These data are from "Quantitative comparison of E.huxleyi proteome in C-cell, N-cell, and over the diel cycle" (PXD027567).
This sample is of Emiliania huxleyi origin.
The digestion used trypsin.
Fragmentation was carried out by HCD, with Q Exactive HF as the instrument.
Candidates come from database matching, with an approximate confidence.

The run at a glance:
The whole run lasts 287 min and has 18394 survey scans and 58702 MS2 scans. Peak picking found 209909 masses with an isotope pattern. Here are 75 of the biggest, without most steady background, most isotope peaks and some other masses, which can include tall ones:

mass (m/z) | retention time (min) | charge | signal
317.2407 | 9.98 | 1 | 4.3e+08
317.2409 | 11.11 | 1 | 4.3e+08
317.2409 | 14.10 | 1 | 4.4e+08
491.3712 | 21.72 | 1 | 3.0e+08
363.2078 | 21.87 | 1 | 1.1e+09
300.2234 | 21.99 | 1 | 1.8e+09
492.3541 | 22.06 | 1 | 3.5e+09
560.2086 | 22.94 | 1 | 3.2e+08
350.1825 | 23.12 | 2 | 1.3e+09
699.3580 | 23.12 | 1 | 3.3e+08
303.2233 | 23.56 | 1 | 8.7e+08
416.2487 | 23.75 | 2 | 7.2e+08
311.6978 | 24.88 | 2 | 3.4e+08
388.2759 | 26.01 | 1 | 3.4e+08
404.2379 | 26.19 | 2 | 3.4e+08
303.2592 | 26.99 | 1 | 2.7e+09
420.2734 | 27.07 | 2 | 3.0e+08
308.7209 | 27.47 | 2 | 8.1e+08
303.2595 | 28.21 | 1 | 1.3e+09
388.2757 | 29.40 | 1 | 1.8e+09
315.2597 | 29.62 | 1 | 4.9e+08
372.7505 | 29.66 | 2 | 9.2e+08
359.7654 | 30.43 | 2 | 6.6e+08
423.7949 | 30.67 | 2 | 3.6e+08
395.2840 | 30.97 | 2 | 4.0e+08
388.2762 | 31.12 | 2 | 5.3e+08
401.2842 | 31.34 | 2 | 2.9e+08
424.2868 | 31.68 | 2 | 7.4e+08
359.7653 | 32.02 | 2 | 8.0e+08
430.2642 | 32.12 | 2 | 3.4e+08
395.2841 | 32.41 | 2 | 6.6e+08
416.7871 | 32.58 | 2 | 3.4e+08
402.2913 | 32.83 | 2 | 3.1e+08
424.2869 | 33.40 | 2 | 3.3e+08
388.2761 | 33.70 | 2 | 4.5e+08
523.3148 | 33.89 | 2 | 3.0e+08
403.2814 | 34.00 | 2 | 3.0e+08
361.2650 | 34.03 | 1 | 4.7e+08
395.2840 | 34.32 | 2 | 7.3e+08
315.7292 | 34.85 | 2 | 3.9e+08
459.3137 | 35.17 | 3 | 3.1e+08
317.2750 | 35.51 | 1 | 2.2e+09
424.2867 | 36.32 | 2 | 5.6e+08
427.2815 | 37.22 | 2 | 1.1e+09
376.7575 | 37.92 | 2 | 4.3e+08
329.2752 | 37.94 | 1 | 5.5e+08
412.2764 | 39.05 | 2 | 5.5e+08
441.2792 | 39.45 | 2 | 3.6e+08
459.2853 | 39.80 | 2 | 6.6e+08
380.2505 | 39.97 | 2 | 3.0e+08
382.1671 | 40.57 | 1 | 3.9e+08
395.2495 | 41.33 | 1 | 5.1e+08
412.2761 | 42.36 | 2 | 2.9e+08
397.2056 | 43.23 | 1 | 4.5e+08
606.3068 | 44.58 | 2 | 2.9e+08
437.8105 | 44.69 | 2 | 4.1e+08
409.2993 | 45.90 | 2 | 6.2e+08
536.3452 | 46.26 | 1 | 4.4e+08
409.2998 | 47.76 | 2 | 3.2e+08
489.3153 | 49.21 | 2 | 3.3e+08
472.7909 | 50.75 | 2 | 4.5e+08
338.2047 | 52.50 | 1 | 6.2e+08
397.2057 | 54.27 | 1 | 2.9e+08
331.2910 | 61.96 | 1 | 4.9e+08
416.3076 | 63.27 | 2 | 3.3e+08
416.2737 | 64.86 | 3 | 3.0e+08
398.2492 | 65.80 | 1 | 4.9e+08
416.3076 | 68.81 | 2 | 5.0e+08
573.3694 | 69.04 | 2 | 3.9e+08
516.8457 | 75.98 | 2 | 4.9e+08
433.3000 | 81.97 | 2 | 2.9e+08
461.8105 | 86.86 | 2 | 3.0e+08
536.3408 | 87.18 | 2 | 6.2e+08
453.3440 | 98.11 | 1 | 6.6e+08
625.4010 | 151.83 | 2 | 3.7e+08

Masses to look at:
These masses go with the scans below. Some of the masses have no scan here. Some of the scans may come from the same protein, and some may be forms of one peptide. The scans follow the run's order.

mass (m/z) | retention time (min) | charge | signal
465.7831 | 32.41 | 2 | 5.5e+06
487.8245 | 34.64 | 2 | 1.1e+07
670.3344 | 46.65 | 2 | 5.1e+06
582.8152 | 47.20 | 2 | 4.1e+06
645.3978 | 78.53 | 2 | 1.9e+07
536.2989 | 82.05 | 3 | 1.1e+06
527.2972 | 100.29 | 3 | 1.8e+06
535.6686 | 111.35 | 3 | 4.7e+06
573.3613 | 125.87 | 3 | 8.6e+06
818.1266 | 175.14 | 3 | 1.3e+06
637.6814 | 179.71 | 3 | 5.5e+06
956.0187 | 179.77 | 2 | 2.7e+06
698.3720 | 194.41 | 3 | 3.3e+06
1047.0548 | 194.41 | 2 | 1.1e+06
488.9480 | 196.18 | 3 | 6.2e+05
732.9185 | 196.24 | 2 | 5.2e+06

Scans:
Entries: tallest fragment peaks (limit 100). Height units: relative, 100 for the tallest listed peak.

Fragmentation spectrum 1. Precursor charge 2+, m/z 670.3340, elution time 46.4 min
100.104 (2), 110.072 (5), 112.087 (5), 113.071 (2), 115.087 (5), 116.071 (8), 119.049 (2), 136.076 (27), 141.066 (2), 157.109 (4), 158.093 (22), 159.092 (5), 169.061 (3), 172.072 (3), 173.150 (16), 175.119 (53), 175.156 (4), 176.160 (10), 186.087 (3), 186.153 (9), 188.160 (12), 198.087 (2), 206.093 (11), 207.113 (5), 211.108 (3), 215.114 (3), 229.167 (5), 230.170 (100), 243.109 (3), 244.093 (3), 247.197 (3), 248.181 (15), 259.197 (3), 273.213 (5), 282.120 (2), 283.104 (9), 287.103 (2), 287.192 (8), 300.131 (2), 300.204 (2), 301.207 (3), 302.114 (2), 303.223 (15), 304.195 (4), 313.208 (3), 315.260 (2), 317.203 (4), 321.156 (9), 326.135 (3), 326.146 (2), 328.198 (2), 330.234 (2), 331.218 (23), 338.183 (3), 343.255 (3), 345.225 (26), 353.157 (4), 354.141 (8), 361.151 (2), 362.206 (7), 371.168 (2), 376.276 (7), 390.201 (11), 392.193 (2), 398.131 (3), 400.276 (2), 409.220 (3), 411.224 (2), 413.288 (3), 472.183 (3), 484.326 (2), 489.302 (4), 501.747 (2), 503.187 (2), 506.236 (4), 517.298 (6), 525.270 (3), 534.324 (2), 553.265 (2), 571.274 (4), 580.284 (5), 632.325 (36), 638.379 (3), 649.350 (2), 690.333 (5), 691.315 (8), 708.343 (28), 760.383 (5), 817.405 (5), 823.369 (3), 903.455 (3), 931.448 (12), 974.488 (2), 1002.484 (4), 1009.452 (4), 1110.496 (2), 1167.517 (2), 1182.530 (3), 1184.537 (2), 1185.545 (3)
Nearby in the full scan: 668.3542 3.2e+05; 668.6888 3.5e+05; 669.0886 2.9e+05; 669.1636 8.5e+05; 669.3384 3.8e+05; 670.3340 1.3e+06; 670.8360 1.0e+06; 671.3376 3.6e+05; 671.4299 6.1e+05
Putative peptide: [TMT6plex]-TWDQGNAYR
Conf.: 99%
Explained peaks:
- whole tag, 230.170
- y1, 175.119
- b3, 632.325
- y6, 708.343
- immonium Y, 136.076
- b1, 331.218
- y1-NH3, 158.093
- a1, 303.223
- b6, 931.448
- y2-NH3, 321.156
- y6-NH3, 691.315
- b2, 517.298
- y5, 580.284
- immonium W, 159.092
- immonium R-NH3, 112.087
- b4, 760.383
- b5, 817.405
- b7, 1002.484
- a2, 489.302
- y4-NH3, 506.236
- y8, 1009.452
- y1-H2O, 157.109
- y2, 338.183
- a6, 903.455
- y3, 409.220
- int(GNA), 243.109
- y7, 823.369
- int(QGN), 300.131
- a7, 974.488
- int(QGNA), 371.168
- y3-NH3, 392.193

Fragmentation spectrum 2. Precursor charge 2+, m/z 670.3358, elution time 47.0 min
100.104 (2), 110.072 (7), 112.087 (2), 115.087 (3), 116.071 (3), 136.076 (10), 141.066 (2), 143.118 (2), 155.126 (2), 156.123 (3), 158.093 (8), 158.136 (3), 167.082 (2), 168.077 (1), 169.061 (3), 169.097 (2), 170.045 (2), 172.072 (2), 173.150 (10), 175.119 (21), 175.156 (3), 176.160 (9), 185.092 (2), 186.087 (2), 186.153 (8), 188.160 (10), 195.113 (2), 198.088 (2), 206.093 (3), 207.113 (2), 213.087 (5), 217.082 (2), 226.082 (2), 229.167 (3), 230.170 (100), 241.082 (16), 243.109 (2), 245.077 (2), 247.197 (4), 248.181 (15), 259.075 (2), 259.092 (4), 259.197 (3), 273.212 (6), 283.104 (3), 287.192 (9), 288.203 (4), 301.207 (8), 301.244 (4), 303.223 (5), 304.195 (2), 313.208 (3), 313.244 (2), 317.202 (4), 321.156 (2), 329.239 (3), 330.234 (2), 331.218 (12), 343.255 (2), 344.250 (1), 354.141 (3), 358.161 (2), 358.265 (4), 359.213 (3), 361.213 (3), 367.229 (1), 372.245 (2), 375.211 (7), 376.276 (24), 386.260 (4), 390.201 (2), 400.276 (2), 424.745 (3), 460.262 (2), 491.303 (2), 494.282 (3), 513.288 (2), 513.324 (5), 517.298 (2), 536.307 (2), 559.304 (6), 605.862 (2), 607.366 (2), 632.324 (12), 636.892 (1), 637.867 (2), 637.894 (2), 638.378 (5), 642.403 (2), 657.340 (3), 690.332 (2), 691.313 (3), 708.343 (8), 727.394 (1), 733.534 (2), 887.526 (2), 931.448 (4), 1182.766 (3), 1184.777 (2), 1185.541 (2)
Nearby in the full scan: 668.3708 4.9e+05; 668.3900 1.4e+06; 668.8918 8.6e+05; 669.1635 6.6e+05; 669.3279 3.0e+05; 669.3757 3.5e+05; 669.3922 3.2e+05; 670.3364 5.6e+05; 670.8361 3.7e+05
The same precursor as scan 1. Shared peaks include that scan's b1, b2, b3, b6, y1 and y6.
Putative peptide: [TMT6plex]-TWDQGNAYR
Conf.: 98%
Explained peaks:
- whole tag, 230.170
- y1, 175.119
- b1, 331.218
- b3, 632.324
- immonium Y, 136.076
- y6, 708.343
- y1-NH3, 158.093
- a1, 303.223
- b6, 931.448
- y6-NH3, 691.313
- y2-NH3, 321.156
- immonium R-NH3, 112.087
- b2, 517.298

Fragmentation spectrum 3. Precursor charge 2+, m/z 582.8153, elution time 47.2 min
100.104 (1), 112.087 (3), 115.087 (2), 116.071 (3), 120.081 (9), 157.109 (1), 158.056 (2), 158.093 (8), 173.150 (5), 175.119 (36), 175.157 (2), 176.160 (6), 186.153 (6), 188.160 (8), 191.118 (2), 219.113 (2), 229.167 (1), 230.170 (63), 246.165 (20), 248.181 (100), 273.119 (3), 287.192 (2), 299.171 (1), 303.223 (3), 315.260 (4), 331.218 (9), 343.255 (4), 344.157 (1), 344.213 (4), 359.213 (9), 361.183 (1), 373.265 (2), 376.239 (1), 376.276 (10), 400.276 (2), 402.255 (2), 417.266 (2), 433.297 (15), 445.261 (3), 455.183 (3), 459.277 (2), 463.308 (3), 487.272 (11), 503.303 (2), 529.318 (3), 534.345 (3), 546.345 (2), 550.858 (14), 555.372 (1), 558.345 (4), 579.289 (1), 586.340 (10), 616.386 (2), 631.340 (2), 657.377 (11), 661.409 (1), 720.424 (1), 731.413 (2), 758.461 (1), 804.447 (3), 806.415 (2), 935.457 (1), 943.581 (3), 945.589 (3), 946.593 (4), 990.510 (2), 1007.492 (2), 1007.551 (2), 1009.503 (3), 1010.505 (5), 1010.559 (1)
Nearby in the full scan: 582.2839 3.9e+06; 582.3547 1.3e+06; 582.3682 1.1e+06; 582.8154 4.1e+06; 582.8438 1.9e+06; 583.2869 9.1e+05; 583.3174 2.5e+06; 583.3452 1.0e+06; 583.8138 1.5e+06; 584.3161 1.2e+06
Putative peptide: [TMT6plex]-EQVAFADR
Conf.: 98%
Explained peaks:
- whole tag, 230.170
- y1, 175.119
- b4, 657.377
- b2, 487.272
- b3, 586.340
- a1, 331.218
- b1, 359.213
- immonium F, 120.081
- y1-NH3, 158.093
- a3, 558.345
- y2-NH3, 273.119
- immonium R-NH3, 112.087
- b5, 804.447
- b7, 990.510
- a2, 459.277
- y7, 806.415
- int(QVA), 299.171
- y3-NH3, 344.157
- y1-H2O, 157.109
- y3, 361.183
- y5, 579.289

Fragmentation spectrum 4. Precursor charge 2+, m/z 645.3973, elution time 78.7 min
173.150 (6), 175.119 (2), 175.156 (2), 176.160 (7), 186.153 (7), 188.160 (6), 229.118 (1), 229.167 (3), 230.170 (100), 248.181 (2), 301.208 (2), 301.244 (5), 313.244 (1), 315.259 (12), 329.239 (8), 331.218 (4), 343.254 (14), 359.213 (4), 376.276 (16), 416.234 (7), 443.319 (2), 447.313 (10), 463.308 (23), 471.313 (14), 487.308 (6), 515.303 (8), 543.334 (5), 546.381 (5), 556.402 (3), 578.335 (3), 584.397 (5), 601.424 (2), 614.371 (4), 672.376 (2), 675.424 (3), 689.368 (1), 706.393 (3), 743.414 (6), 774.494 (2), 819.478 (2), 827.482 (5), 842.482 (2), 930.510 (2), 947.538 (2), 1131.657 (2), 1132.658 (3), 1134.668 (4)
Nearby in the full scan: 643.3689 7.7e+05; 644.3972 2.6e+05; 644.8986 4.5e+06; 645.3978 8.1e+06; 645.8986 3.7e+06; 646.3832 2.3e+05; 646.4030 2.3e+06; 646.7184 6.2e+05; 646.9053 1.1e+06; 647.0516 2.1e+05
Putative peptide: [TMT6plex]-IQLQDSK[TMT6plex]
Conf.: 99%
Explained peaks:
- whole tag, 230.170
- y2, 463.308
- y1, 376.276
- b1, 343.254
- b2, 471.313
- a1, 315.259
- b5, 827.482
- b3, 584.397
- y4, 706.393
- y3, 578.335
- a3, 556.402
- y5, 819.478
- y6-NH3, 930.510
- a2, 443.319
- y6, 947.538
- y4-NH3, 689.368
Apparently also in the isolation window: [TMT6plex]-EGVVEVAK[TMT6plex] [z=2] - b2 416.234, y2 447.313, b3 515.303, y3 546.381, b4 614.371, y4 675.424, b5 743.414, y5 774.494, b6 842.482

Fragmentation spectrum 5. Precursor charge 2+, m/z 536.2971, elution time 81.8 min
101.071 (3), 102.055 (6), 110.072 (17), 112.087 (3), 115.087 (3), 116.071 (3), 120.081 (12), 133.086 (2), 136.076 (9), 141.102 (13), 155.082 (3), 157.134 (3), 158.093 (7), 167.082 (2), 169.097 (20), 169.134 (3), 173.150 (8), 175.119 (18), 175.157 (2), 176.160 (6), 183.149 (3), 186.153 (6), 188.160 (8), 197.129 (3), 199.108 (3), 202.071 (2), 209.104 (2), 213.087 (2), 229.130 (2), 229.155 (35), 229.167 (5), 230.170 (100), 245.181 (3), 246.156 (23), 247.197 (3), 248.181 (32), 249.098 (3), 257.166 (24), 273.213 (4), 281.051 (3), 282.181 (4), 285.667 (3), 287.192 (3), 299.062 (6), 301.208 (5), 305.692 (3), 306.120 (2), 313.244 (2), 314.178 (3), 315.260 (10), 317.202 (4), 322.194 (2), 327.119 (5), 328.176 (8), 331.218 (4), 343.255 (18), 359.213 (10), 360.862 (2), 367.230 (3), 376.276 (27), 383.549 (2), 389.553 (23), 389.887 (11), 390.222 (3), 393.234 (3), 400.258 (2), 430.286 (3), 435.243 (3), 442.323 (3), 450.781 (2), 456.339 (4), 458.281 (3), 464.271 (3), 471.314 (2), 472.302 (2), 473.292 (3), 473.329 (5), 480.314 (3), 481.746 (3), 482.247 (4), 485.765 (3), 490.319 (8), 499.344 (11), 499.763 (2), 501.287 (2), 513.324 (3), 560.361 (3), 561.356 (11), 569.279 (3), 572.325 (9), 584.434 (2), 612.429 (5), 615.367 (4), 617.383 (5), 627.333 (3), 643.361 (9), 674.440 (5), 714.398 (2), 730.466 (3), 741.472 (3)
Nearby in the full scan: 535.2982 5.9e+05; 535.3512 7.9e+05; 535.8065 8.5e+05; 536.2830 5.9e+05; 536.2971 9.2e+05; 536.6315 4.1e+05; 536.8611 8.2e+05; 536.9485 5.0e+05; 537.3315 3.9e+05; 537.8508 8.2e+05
Putative peptide: no reliable match

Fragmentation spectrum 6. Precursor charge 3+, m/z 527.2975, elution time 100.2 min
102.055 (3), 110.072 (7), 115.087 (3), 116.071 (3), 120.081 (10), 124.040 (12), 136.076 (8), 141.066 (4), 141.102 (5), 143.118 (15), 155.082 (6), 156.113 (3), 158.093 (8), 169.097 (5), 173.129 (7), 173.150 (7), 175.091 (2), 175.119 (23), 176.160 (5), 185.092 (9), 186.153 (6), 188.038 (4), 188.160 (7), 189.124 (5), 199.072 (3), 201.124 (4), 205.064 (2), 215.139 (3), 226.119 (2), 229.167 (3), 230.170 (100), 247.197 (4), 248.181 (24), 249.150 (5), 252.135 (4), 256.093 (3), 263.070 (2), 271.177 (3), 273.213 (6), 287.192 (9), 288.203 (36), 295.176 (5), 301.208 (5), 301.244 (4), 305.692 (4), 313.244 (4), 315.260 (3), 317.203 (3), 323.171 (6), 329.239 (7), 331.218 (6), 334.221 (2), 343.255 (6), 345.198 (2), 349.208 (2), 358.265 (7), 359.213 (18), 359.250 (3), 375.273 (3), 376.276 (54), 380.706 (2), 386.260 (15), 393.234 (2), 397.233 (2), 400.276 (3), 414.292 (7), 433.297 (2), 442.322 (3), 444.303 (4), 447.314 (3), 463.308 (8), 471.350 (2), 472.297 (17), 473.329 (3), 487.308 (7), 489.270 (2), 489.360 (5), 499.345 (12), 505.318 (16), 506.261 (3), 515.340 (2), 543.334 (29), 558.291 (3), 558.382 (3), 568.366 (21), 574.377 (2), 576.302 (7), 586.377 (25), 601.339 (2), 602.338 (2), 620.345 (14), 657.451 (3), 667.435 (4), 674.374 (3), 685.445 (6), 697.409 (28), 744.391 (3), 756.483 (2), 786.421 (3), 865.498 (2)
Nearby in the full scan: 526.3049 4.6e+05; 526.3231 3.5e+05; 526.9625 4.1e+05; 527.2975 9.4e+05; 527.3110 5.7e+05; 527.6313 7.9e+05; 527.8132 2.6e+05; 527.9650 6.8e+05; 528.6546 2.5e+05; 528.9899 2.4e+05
Putative peptide: [TMT6plex]-GVLSVAGM[Oxidation]DEK[TMT6plex]
Conf.: 99%
Explained peaks:
- whole tag, 230.170
- y1, 376.276
- b4, 586.377
- b4-H2O, 568.366
- y2, 505.318
- b2, 386.260
- y3, 620.345
- b3, 499.345
- b1, 287.192
- y2-H2O, 487.308
- a2, 358.265
- b5, 685.445
- b5-H2O, 667.435
- immonium E, 102.055
- a5, 657.451
- a4, 558.382
- y1-NH3, 359.250
- a3, 471.350
- b6, 756.483
- y3-H2O, 602.338

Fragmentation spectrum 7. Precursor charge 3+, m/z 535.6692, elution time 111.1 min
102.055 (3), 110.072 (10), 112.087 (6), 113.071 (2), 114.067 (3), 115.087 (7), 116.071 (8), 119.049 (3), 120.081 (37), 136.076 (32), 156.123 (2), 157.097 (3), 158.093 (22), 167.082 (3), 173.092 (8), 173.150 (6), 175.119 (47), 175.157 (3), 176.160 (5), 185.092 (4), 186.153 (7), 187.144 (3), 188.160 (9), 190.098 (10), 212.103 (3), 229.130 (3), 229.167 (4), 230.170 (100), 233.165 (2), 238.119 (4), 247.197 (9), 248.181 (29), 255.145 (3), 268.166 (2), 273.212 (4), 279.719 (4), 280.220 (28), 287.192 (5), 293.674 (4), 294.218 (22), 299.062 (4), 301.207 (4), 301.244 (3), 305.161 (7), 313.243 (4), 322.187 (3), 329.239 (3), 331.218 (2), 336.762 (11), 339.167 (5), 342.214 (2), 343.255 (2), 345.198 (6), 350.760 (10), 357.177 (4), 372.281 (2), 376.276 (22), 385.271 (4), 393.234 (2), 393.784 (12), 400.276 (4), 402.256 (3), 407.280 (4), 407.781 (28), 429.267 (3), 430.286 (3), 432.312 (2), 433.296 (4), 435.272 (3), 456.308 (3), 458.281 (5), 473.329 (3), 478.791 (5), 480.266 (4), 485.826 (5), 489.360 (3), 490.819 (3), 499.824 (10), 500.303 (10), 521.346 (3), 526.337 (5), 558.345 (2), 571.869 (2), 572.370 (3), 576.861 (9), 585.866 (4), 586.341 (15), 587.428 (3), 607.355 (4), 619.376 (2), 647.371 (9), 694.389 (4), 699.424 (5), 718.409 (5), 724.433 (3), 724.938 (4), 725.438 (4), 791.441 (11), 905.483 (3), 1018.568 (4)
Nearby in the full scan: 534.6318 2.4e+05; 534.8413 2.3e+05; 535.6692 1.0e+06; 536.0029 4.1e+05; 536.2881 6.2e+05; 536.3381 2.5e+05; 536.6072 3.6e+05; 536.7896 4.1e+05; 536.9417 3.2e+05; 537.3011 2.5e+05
Putative peptide: [TMT6plex]-K[TMT6plex]LNPSATIFR
Conf.: 99%
Explained peaks:
- whole tag, 230.170
- y1, 175.119
- immonium F, 120.081
- b3^2, 407.781
- y1-NH3, 158.093
- b1^2, 294.218
- y7, 791.441
- b5^2, 499.824
- b2^2, 350.760
- b7-H2O^2, 576.861
- y2-NH3, 305.161
- immonium R-NH3, 112.087
- b6-H2O^2, 526.337
- b7^2, 585.866
- y5, 607.355
- int(PSAT), 357.177
- y9, 1018.568
- y6, 694.389
- y8, 905.483
- y2, 322.187
- b5-H2O^2, 490.819
- y3, 435.272
- b4^2, 456.308
- b1, 587.428

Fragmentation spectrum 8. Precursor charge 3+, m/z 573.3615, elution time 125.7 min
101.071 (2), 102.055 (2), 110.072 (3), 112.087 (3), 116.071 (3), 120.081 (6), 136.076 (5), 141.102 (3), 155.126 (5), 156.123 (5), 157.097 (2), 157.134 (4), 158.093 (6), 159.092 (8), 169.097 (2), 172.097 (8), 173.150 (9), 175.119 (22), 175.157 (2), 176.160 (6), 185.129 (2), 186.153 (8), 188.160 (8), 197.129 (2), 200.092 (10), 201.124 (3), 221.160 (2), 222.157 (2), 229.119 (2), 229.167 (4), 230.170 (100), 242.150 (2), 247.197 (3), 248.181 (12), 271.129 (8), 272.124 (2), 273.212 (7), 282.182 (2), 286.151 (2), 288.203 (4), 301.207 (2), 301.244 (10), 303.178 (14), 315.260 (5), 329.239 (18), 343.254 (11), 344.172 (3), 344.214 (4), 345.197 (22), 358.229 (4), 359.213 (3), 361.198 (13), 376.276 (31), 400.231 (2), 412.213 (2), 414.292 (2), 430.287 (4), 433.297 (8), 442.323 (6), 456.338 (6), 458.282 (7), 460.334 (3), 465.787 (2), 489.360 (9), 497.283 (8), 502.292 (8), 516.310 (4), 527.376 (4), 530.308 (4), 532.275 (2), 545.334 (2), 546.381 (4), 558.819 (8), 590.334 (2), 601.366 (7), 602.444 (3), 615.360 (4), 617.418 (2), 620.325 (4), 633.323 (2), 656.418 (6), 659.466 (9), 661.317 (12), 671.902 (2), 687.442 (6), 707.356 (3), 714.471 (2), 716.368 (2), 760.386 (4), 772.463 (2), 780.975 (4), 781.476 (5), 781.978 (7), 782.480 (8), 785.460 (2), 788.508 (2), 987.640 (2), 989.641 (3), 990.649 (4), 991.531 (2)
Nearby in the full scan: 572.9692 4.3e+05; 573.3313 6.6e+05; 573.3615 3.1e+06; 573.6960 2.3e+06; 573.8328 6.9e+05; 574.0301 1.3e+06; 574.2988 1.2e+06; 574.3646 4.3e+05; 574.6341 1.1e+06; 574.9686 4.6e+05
Putative peptide: [TMT6plex]-DLDK[TMT6plex]EGLLK[TMT6plex]
Conf.: 99%
Explained peaks:
- whole tag, 230.170
- y1, 376.276
- b1, 345.197
- y2, 489.360
- y4, 659.466
- b6^2, 558.819
- b2, 458.282
- y8^2, 687.442
- b7^2, 615.360
- b5^2, 530.308
- a2, 430.287
- y3, 602.444
- b4^2, 465.787
- b8^2, 671.902
- immonium E, 102.055
- y5, 788.508

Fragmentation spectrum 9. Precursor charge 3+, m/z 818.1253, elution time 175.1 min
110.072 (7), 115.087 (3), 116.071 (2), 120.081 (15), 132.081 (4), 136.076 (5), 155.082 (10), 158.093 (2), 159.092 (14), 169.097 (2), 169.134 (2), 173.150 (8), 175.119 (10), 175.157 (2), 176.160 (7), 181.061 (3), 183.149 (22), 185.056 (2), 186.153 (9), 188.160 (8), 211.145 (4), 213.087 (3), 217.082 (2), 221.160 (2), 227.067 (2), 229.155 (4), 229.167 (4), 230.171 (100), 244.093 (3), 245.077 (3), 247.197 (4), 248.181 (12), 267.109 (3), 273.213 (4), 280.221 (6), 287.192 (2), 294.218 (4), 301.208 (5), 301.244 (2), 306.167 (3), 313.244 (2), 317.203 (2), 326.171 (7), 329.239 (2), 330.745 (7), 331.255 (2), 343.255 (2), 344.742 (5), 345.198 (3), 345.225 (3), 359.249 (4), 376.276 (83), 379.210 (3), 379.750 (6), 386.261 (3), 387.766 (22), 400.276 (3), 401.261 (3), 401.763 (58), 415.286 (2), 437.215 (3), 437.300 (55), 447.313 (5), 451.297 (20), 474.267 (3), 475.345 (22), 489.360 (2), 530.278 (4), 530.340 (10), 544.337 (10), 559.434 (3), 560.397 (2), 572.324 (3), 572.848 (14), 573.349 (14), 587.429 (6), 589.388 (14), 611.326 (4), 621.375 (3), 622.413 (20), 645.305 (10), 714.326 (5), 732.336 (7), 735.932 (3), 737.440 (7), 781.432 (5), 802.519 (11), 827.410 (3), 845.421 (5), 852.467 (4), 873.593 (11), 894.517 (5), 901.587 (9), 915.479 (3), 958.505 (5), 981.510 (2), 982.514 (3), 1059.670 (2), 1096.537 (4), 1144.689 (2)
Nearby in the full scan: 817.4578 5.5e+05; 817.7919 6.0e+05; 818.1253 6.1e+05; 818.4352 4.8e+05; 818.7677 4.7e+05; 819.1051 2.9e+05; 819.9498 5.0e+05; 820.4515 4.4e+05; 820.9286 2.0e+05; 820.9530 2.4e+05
Putative peptide: [TMT6plex]-K[TMT6plex]TNVWGPIDEDDFVK[TMT6plex] as its M+2 isotope
Conf.: 99%
Explained peaks:
- whole tag, 230.171
- y1, 376.276
- b3^2, 401.763
- y2, 475.345
- y3, 622.413
- b4^2, 451.297
- immonium F, 120.081
- immonium W, 159.092
- b6^2 13C, 573.349
- b6^2, 572.848
- a4, 873.593
- b3, 802.519
- b5^2, 544.337
- b4, 901.587
- int(PID), 326.171
- y4, 737.440
- b1, 587.429
- b2^2, 344.742
- y5, 852.467
- y7, 1096.537
- y1-NH3, 359.249
- b1^2, 294.218
- a1, 559.434
- b7^2, 621.375
- y6 13C, 982.514
- y6, 981.510
- b6, 1144.689

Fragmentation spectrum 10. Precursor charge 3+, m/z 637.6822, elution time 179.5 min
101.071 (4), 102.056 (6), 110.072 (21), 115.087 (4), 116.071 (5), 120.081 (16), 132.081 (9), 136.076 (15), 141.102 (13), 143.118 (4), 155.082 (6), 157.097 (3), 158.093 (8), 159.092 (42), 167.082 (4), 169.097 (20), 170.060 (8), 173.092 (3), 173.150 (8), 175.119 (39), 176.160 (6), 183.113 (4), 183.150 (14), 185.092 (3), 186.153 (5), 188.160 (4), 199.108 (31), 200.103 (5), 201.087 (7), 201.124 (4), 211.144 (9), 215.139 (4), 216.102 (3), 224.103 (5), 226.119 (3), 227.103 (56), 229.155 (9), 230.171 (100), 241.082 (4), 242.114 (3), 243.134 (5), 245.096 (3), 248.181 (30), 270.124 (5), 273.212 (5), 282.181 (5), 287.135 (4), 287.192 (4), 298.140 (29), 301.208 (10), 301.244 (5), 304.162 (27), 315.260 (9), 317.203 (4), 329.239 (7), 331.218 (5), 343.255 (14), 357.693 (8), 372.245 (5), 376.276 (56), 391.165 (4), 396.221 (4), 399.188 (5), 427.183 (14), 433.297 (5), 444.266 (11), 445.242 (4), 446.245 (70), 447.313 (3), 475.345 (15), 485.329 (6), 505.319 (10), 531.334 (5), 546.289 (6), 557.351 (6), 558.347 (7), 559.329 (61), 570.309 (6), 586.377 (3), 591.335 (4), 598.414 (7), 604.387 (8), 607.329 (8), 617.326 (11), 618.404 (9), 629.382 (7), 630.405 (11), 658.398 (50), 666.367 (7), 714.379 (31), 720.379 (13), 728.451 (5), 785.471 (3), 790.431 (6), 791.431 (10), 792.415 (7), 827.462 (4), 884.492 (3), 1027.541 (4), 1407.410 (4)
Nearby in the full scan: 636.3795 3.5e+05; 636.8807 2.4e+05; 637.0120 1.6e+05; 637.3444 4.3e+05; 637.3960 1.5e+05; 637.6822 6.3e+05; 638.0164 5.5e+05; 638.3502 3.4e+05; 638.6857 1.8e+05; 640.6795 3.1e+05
Putative peptide: [TMT6plex]-TDLVPEAELPAIEER
Conf.: 99%
Explained peaks:
- whole tag, 230.171
- b2, 446.245
- b3, 559.329
- b4, 658.398
- y1, 175.119
- y6, 714.379
- int(PEA), 298.140
- y2, 304.162
- int(PEAE), 427.183
- y5, 617.326
- a4, 630.405
- y6^2, 357.693
- y1-NH3, 158.093
- immonium E, 102.056
- y4, 546.289
- int(LPA), 282.181
- b1, 331.218
- a3, 531.334
- y7, 827.462
- y9, 1027.541
- y2-NH3, 287.135
- b6, 884.492

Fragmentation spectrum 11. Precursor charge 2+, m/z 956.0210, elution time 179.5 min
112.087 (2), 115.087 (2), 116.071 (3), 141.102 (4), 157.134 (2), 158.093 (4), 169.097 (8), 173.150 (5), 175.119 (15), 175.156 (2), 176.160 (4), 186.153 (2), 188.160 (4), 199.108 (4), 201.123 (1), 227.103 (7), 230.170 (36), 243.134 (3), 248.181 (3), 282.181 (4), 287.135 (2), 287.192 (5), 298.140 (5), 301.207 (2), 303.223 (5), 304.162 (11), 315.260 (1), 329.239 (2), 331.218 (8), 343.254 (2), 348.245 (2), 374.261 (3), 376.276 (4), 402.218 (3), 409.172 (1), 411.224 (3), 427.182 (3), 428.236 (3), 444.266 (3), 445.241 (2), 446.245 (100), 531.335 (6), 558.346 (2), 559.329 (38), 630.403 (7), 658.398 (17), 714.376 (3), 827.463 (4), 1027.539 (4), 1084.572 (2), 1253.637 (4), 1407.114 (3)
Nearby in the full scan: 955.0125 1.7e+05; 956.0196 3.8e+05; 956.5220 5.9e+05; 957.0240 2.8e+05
The same neutral mass as scan 10, in a different charge state and at about the same time. The peaks in common include scan 10's b2, b3, b4, y1, y2, y6, y7 and y9.
Putative peptide: [TMT6plex]-TDLVPEAELPAIEER
Conf.: 99%
Explained peaks:
- b2, 446.245
- b3, 559.329
- whole tag, 230.170
- b4, 658.398
- y1, 175.119
- y2, 304.162
- int(PA), 169.097
- b1, 331.218
- int(PE), 227.103
- a4, 630.403
- a3, 531.335
- a1, 303.223
- int(PEA), 298.140
- y11, 1253.637
- int(LPA), 282.181
- y9, 1027.539
- int(PE-CO), 199.108
- y7, 827.463
- int(PA-CO), 141.102
- y1-NH3, 158.093
- int(PEAE), 427.182
- b2-H2O, 428.236
- y6, 714.376
- int(AELP), 411.224
- int(EL), 243.134
- y2-NH3, 287.135
- immonium R-NH3, 112.087
- b8, 1084.572

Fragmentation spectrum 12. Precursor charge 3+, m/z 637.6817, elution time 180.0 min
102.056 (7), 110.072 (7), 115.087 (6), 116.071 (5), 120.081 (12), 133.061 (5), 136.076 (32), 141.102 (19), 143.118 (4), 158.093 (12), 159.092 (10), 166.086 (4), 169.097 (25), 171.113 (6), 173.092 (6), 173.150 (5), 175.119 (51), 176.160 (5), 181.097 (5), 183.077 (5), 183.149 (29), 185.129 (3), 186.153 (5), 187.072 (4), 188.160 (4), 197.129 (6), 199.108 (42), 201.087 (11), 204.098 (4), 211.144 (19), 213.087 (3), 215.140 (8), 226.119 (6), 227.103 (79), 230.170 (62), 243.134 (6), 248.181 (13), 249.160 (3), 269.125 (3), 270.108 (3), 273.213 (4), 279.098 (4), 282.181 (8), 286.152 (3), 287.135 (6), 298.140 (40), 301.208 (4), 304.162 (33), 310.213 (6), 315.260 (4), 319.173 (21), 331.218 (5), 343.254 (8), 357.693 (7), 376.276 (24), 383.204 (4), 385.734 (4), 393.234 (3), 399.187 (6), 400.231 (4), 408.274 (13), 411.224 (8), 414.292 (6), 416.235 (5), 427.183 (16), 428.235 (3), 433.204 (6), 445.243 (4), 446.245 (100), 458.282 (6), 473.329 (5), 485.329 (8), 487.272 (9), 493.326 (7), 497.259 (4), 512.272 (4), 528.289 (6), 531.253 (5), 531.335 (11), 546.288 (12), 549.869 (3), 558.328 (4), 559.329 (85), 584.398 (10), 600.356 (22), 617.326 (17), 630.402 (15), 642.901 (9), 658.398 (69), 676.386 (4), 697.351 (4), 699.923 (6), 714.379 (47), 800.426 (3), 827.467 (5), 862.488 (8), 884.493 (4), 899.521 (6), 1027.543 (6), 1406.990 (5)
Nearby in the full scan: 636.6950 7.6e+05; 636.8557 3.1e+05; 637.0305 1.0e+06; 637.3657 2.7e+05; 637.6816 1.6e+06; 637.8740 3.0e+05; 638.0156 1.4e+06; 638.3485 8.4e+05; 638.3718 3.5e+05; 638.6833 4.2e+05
The same precursor as scan 10. Recurring here: that scan's y1, y2, y4, y5, y6, y6^2, y7 and y9.
Putative peptide: [TMT6plex]-TDLVPEAELPAIEER
Conf.: 99%
Explained peaks:
- b2, 446.245
- b3, 559.329
- b4, 658.398
- whole tag, 230.170
- y1, 175.119
- y6, 714.379
- int(PEA), 298.140
- y2, 304.162
- y5, 617.326
- int(PEAE), 427.183
- a4, 630.402
- y4, 546.288
- y1-NH3, 158.093
- a3, 531.335
- int(LPA), 282.181
- int(AELP), 411.224
- immonium E, 102.056
- y6^2, 357.693
- y2-NH3, 287.135
- y3, 433.204
- y9, 1027.543
- int(LVP), 310.213
- b1, 331.218
- y7, 827.467
- b6, 884.493
- y6-NH3, 697.351
- y2-H2O, 286.152
- b2-H2O, 428.235

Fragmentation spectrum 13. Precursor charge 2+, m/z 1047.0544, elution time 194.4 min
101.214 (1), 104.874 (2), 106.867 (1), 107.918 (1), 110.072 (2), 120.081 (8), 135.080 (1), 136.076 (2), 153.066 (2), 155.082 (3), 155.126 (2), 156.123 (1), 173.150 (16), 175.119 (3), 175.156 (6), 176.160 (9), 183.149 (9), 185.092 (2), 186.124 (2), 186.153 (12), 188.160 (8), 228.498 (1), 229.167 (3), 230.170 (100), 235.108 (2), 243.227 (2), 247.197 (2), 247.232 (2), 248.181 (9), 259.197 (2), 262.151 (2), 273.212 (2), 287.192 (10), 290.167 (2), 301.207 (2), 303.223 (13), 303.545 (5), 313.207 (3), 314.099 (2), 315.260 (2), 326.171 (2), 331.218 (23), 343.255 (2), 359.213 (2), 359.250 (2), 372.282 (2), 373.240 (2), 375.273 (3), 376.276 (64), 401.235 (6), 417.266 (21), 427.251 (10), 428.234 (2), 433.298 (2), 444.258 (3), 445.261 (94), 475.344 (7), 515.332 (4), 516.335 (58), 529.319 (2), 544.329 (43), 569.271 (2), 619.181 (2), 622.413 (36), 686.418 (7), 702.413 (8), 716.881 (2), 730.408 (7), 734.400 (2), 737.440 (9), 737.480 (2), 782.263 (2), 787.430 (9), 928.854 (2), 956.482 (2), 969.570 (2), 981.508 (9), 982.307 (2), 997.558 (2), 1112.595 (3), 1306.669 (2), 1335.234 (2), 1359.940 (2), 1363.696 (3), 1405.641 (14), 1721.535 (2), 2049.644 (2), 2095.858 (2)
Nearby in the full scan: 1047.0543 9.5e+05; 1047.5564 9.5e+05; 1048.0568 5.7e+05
Putative peptide: [TMT6plex]-TNVWGPIDEDDFVK[TMT6plex]
Conf.: 99%
Explained peaks:
- whole tag, 230.170
- b2, 445.261
- y1, 376.276
- a3, 516.335
- b3, 544.329
- y3, 622.413
- b1, 331.218
- a2, 417.266
- a1, 303.223
- b2-H2O, 427.251
- y6, 981.508
- b5, 787.430
- y4, 737.440
- immonium F, 120.081
- a4, 702.413
- y2, 475.344
- b4, 730.408
- int(GP), 155.082
- y10, 1363.696
- b8, 1112.595
- int(PID), 326.171
- y9, 1306.669
- b2-NH3, 428.234
- b7, 997.558
- a7, 969.570
- y1-NH3, 359.250

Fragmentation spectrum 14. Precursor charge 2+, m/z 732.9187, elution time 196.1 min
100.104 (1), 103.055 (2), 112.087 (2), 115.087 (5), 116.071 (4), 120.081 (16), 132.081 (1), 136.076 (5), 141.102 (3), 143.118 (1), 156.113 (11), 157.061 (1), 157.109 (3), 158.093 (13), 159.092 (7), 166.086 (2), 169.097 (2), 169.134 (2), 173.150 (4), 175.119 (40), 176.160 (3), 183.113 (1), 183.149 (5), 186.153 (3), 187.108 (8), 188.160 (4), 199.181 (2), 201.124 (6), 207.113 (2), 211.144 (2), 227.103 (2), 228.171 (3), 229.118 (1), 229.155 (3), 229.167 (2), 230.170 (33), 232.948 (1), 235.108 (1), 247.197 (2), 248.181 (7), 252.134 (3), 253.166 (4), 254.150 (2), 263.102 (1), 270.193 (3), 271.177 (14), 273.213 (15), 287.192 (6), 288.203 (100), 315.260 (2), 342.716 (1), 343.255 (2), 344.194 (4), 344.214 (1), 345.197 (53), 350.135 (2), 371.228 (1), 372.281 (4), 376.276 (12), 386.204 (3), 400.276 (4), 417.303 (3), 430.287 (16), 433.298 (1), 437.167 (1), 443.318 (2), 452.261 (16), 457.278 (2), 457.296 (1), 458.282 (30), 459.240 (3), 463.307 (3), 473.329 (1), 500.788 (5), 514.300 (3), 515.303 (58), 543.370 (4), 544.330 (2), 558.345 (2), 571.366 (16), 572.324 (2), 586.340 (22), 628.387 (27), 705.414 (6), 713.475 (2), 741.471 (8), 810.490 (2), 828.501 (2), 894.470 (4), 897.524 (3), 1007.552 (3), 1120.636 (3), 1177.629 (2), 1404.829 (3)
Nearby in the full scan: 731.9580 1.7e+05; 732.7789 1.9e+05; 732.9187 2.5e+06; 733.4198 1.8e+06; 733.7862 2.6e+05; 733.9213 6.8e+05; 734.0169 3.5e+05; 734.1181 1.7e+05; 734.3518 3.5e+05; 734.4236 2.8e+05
Putative peptide: [TMT6plex]-DLIGISSFDLR
Conf.: 99%
Explained peaks:
- y2, 288.203
- b1, 345.197
- y1, 175.119
- whole tag, 230.170
- b2, 458.282
- b4, 628.387
- immonium F, 120.081
- a2, 430.287
- b3, 571.366
- y2-NH3, 271.177
- y1-NH3, 158.093
- b5, 741.471
- int(IS), 201.124
- a3, 543.370
- y8, 894.470
- y1-H2O, 157.109
- y9, 1007.552
- y3-NH3, 386.204
- b7-H2O, 897.524
- y10, 1120.636
- y2-H2O, 270.193
- a5, 713.475
- int(SFD), 350.135
- immonium R-NH3, 112.087
- b9, 1177.629
- int(SF-CO), 207.113
- b6-H2O, 810.490
- b6, 828.501
- int(DL), 229.118
- int(FD), 263.102
- int(IS-H2O), 183.113
- int(SF), 235.108
- int(SSFD), 437.167
- int(IGIS), 371.228

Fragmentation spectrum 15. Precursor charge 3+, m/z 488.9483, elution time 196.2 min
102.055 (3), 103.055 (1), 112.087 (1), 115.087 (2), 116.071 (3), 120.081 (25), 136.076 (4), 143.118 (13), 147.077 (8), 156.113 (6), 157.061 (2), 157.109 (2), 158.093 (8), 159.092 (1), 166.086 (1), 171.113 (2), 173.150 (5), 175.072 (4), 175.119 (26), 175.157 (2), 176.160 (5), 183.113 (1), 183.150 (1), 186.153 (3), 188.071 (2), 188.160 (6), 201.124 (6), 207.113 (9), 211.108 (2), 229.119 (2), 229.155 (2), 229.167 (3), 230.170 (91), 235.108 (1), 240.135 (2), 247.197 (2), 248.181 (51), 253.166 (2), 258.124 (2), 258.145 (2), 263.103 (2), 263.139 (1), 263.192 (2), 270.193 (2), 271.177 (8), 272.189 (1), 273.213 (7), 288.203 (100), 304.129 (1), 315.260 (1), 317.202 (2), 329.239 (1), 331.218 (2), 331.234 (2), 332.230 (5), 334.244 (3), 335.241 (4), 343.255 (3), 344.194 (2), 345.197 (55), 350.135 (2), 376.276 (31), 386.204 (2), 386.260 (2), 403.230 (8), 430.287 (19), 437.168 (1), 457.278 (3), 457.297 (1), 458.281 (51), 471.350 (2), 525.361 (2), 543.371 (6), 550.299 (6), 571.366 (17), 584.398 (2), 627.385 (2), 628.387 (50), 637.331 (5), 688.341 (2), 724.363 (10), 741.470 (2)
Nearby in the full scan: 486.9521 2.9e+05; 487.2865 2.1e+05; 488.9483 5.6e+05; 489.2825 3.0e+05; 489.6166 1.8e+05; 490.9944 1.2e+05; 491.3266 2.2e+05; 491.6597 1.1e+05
Same neutral mass as scan 14, at another charge and at about the same time. Shared peaks include scan 14's b1, b2, b3, b4, b5, y1 and y2.
Putative peptide: [TMT6plex]-DLIGISSFDLR
Conf.: 99%
Explained peaks:
- y2, 288.203
- whole tag, 230.170
- b1, 345.197
- b2, 458.281
- b4, 628.387
- y1, 175.119
- immonium F, 120.081
- a2, 430.287
- b3, 571.366
- int(IG-CO), 143.118
- y6, 724.363
- int(SF-CO), 207.113
- y3, 403.230
- y2-NH3, 271.177
- y1-NH3, 158.093
- int(SS-CO), 147.077
- int(IS), 201.124
- y4, 550.299
- a3, 543.371
- y5, 637.331
- int(SS), 175.072
- int(GIS), 258.145
- int(IG), 171.113
- int(DL), 229.119
- y3-NH3, 386.204
- int(FD), 263.103
- b5, 741.470
- y1-H2O, 157.109
- int(GIS-H2O), 240.135
- y2-H2O, 270.193
- int(SS-H2O), 157.061
- int(SFD), 350.135
- a1, 317.202
- int(SF), 235.108
- int(IS-H2O), 183.113
- int(SSFD), 437.168
- immonium R-NH3, 112.087

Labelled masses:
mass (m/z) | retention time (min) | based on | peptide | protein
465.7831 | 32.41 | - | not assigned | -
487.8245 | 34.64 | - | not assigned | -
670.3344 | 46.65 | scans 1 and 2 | [TMT6plex]-TWDQGNAYR | CobW C-terminal domain-containing protein (R1FCB9)
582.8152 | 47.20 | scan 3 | [TMT6plex]-EQVAFADR | CobW C-terminal domain-containing protein (R1FCB9)
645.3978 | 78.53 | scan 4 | [TMT6plex]-IQLQDSK[TMT6plex] | CobW C-terminal domain-containing protein (R1FCB9)
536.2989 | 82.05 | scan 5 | not assigned | -
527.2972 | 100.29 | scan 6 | [TMT6plex]-GVLSVAGM[Oxidation]DEK[TMT6plex] | CobW C-terminal domain-containing protein (R1FCB9)
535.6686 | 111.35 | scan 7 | [TMT6plex]-K[TMT6plex]LNPSATIFR | CobW C-terminal domain-containing protein (R1FCB9)
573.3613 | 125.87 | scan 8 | [TMT6plex]-DLDK[TMT6plex]EGLLK[TMT6plex] | CobW C-terminal domain-containing protein (R1FCB9)
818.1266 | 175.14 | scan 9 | [TMT6plex]-K[TMT6plex]TNVWGPIDEDDFVK[TMT6plex] as its M+2 isotope | CobW C-terminal domain-containing protein (R1FCB9)
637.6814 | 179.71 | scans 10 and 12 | [TMT6plex]-TDLVPEAELPAIEER | CobW C-terminal domain-containing protein (R1FCB9)
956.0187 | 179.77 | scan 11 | [TMT6plex]-TDLVPEAELPAIEER | CobW C-terminal domain-containing protein (R1FCB9)
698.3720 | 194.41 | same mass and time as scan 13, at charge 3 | [TMT6plex]-TNVWGPIDEDDFVK[TMT6plex] | CobW C-terminal domain-containing protein (R1FCB9)
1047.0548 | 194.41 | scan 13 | [TMT6plex]-TNVWGPIDEDDFVK[TMT6plex] | CobW C-terminal domain-containing protein (R1FCB9)
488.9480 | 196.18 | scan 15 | [TMT6plex]-DLIGISSFDLR | CobW C-terminal domain-containing protein (R1FCB9)
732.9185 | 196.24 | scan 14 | [TMT6plex]-DLIGISSFDLR | CobW C-terminal domain-containing protein (R1FCB9)

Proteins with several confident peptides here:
- Scans 1, 2, 3, 4, 6, 7, 8, 9, 10, 11, 12, 13, 14 and 15: 10 peptides of CobW C-terminal domain-containing protein (EMIHUDRAFT_419514, R1FCB9). These scans cover residues 153-160, 166-180, 183-192, 202-212, 270-280, 315-323 and 364-394 of its 396 residues.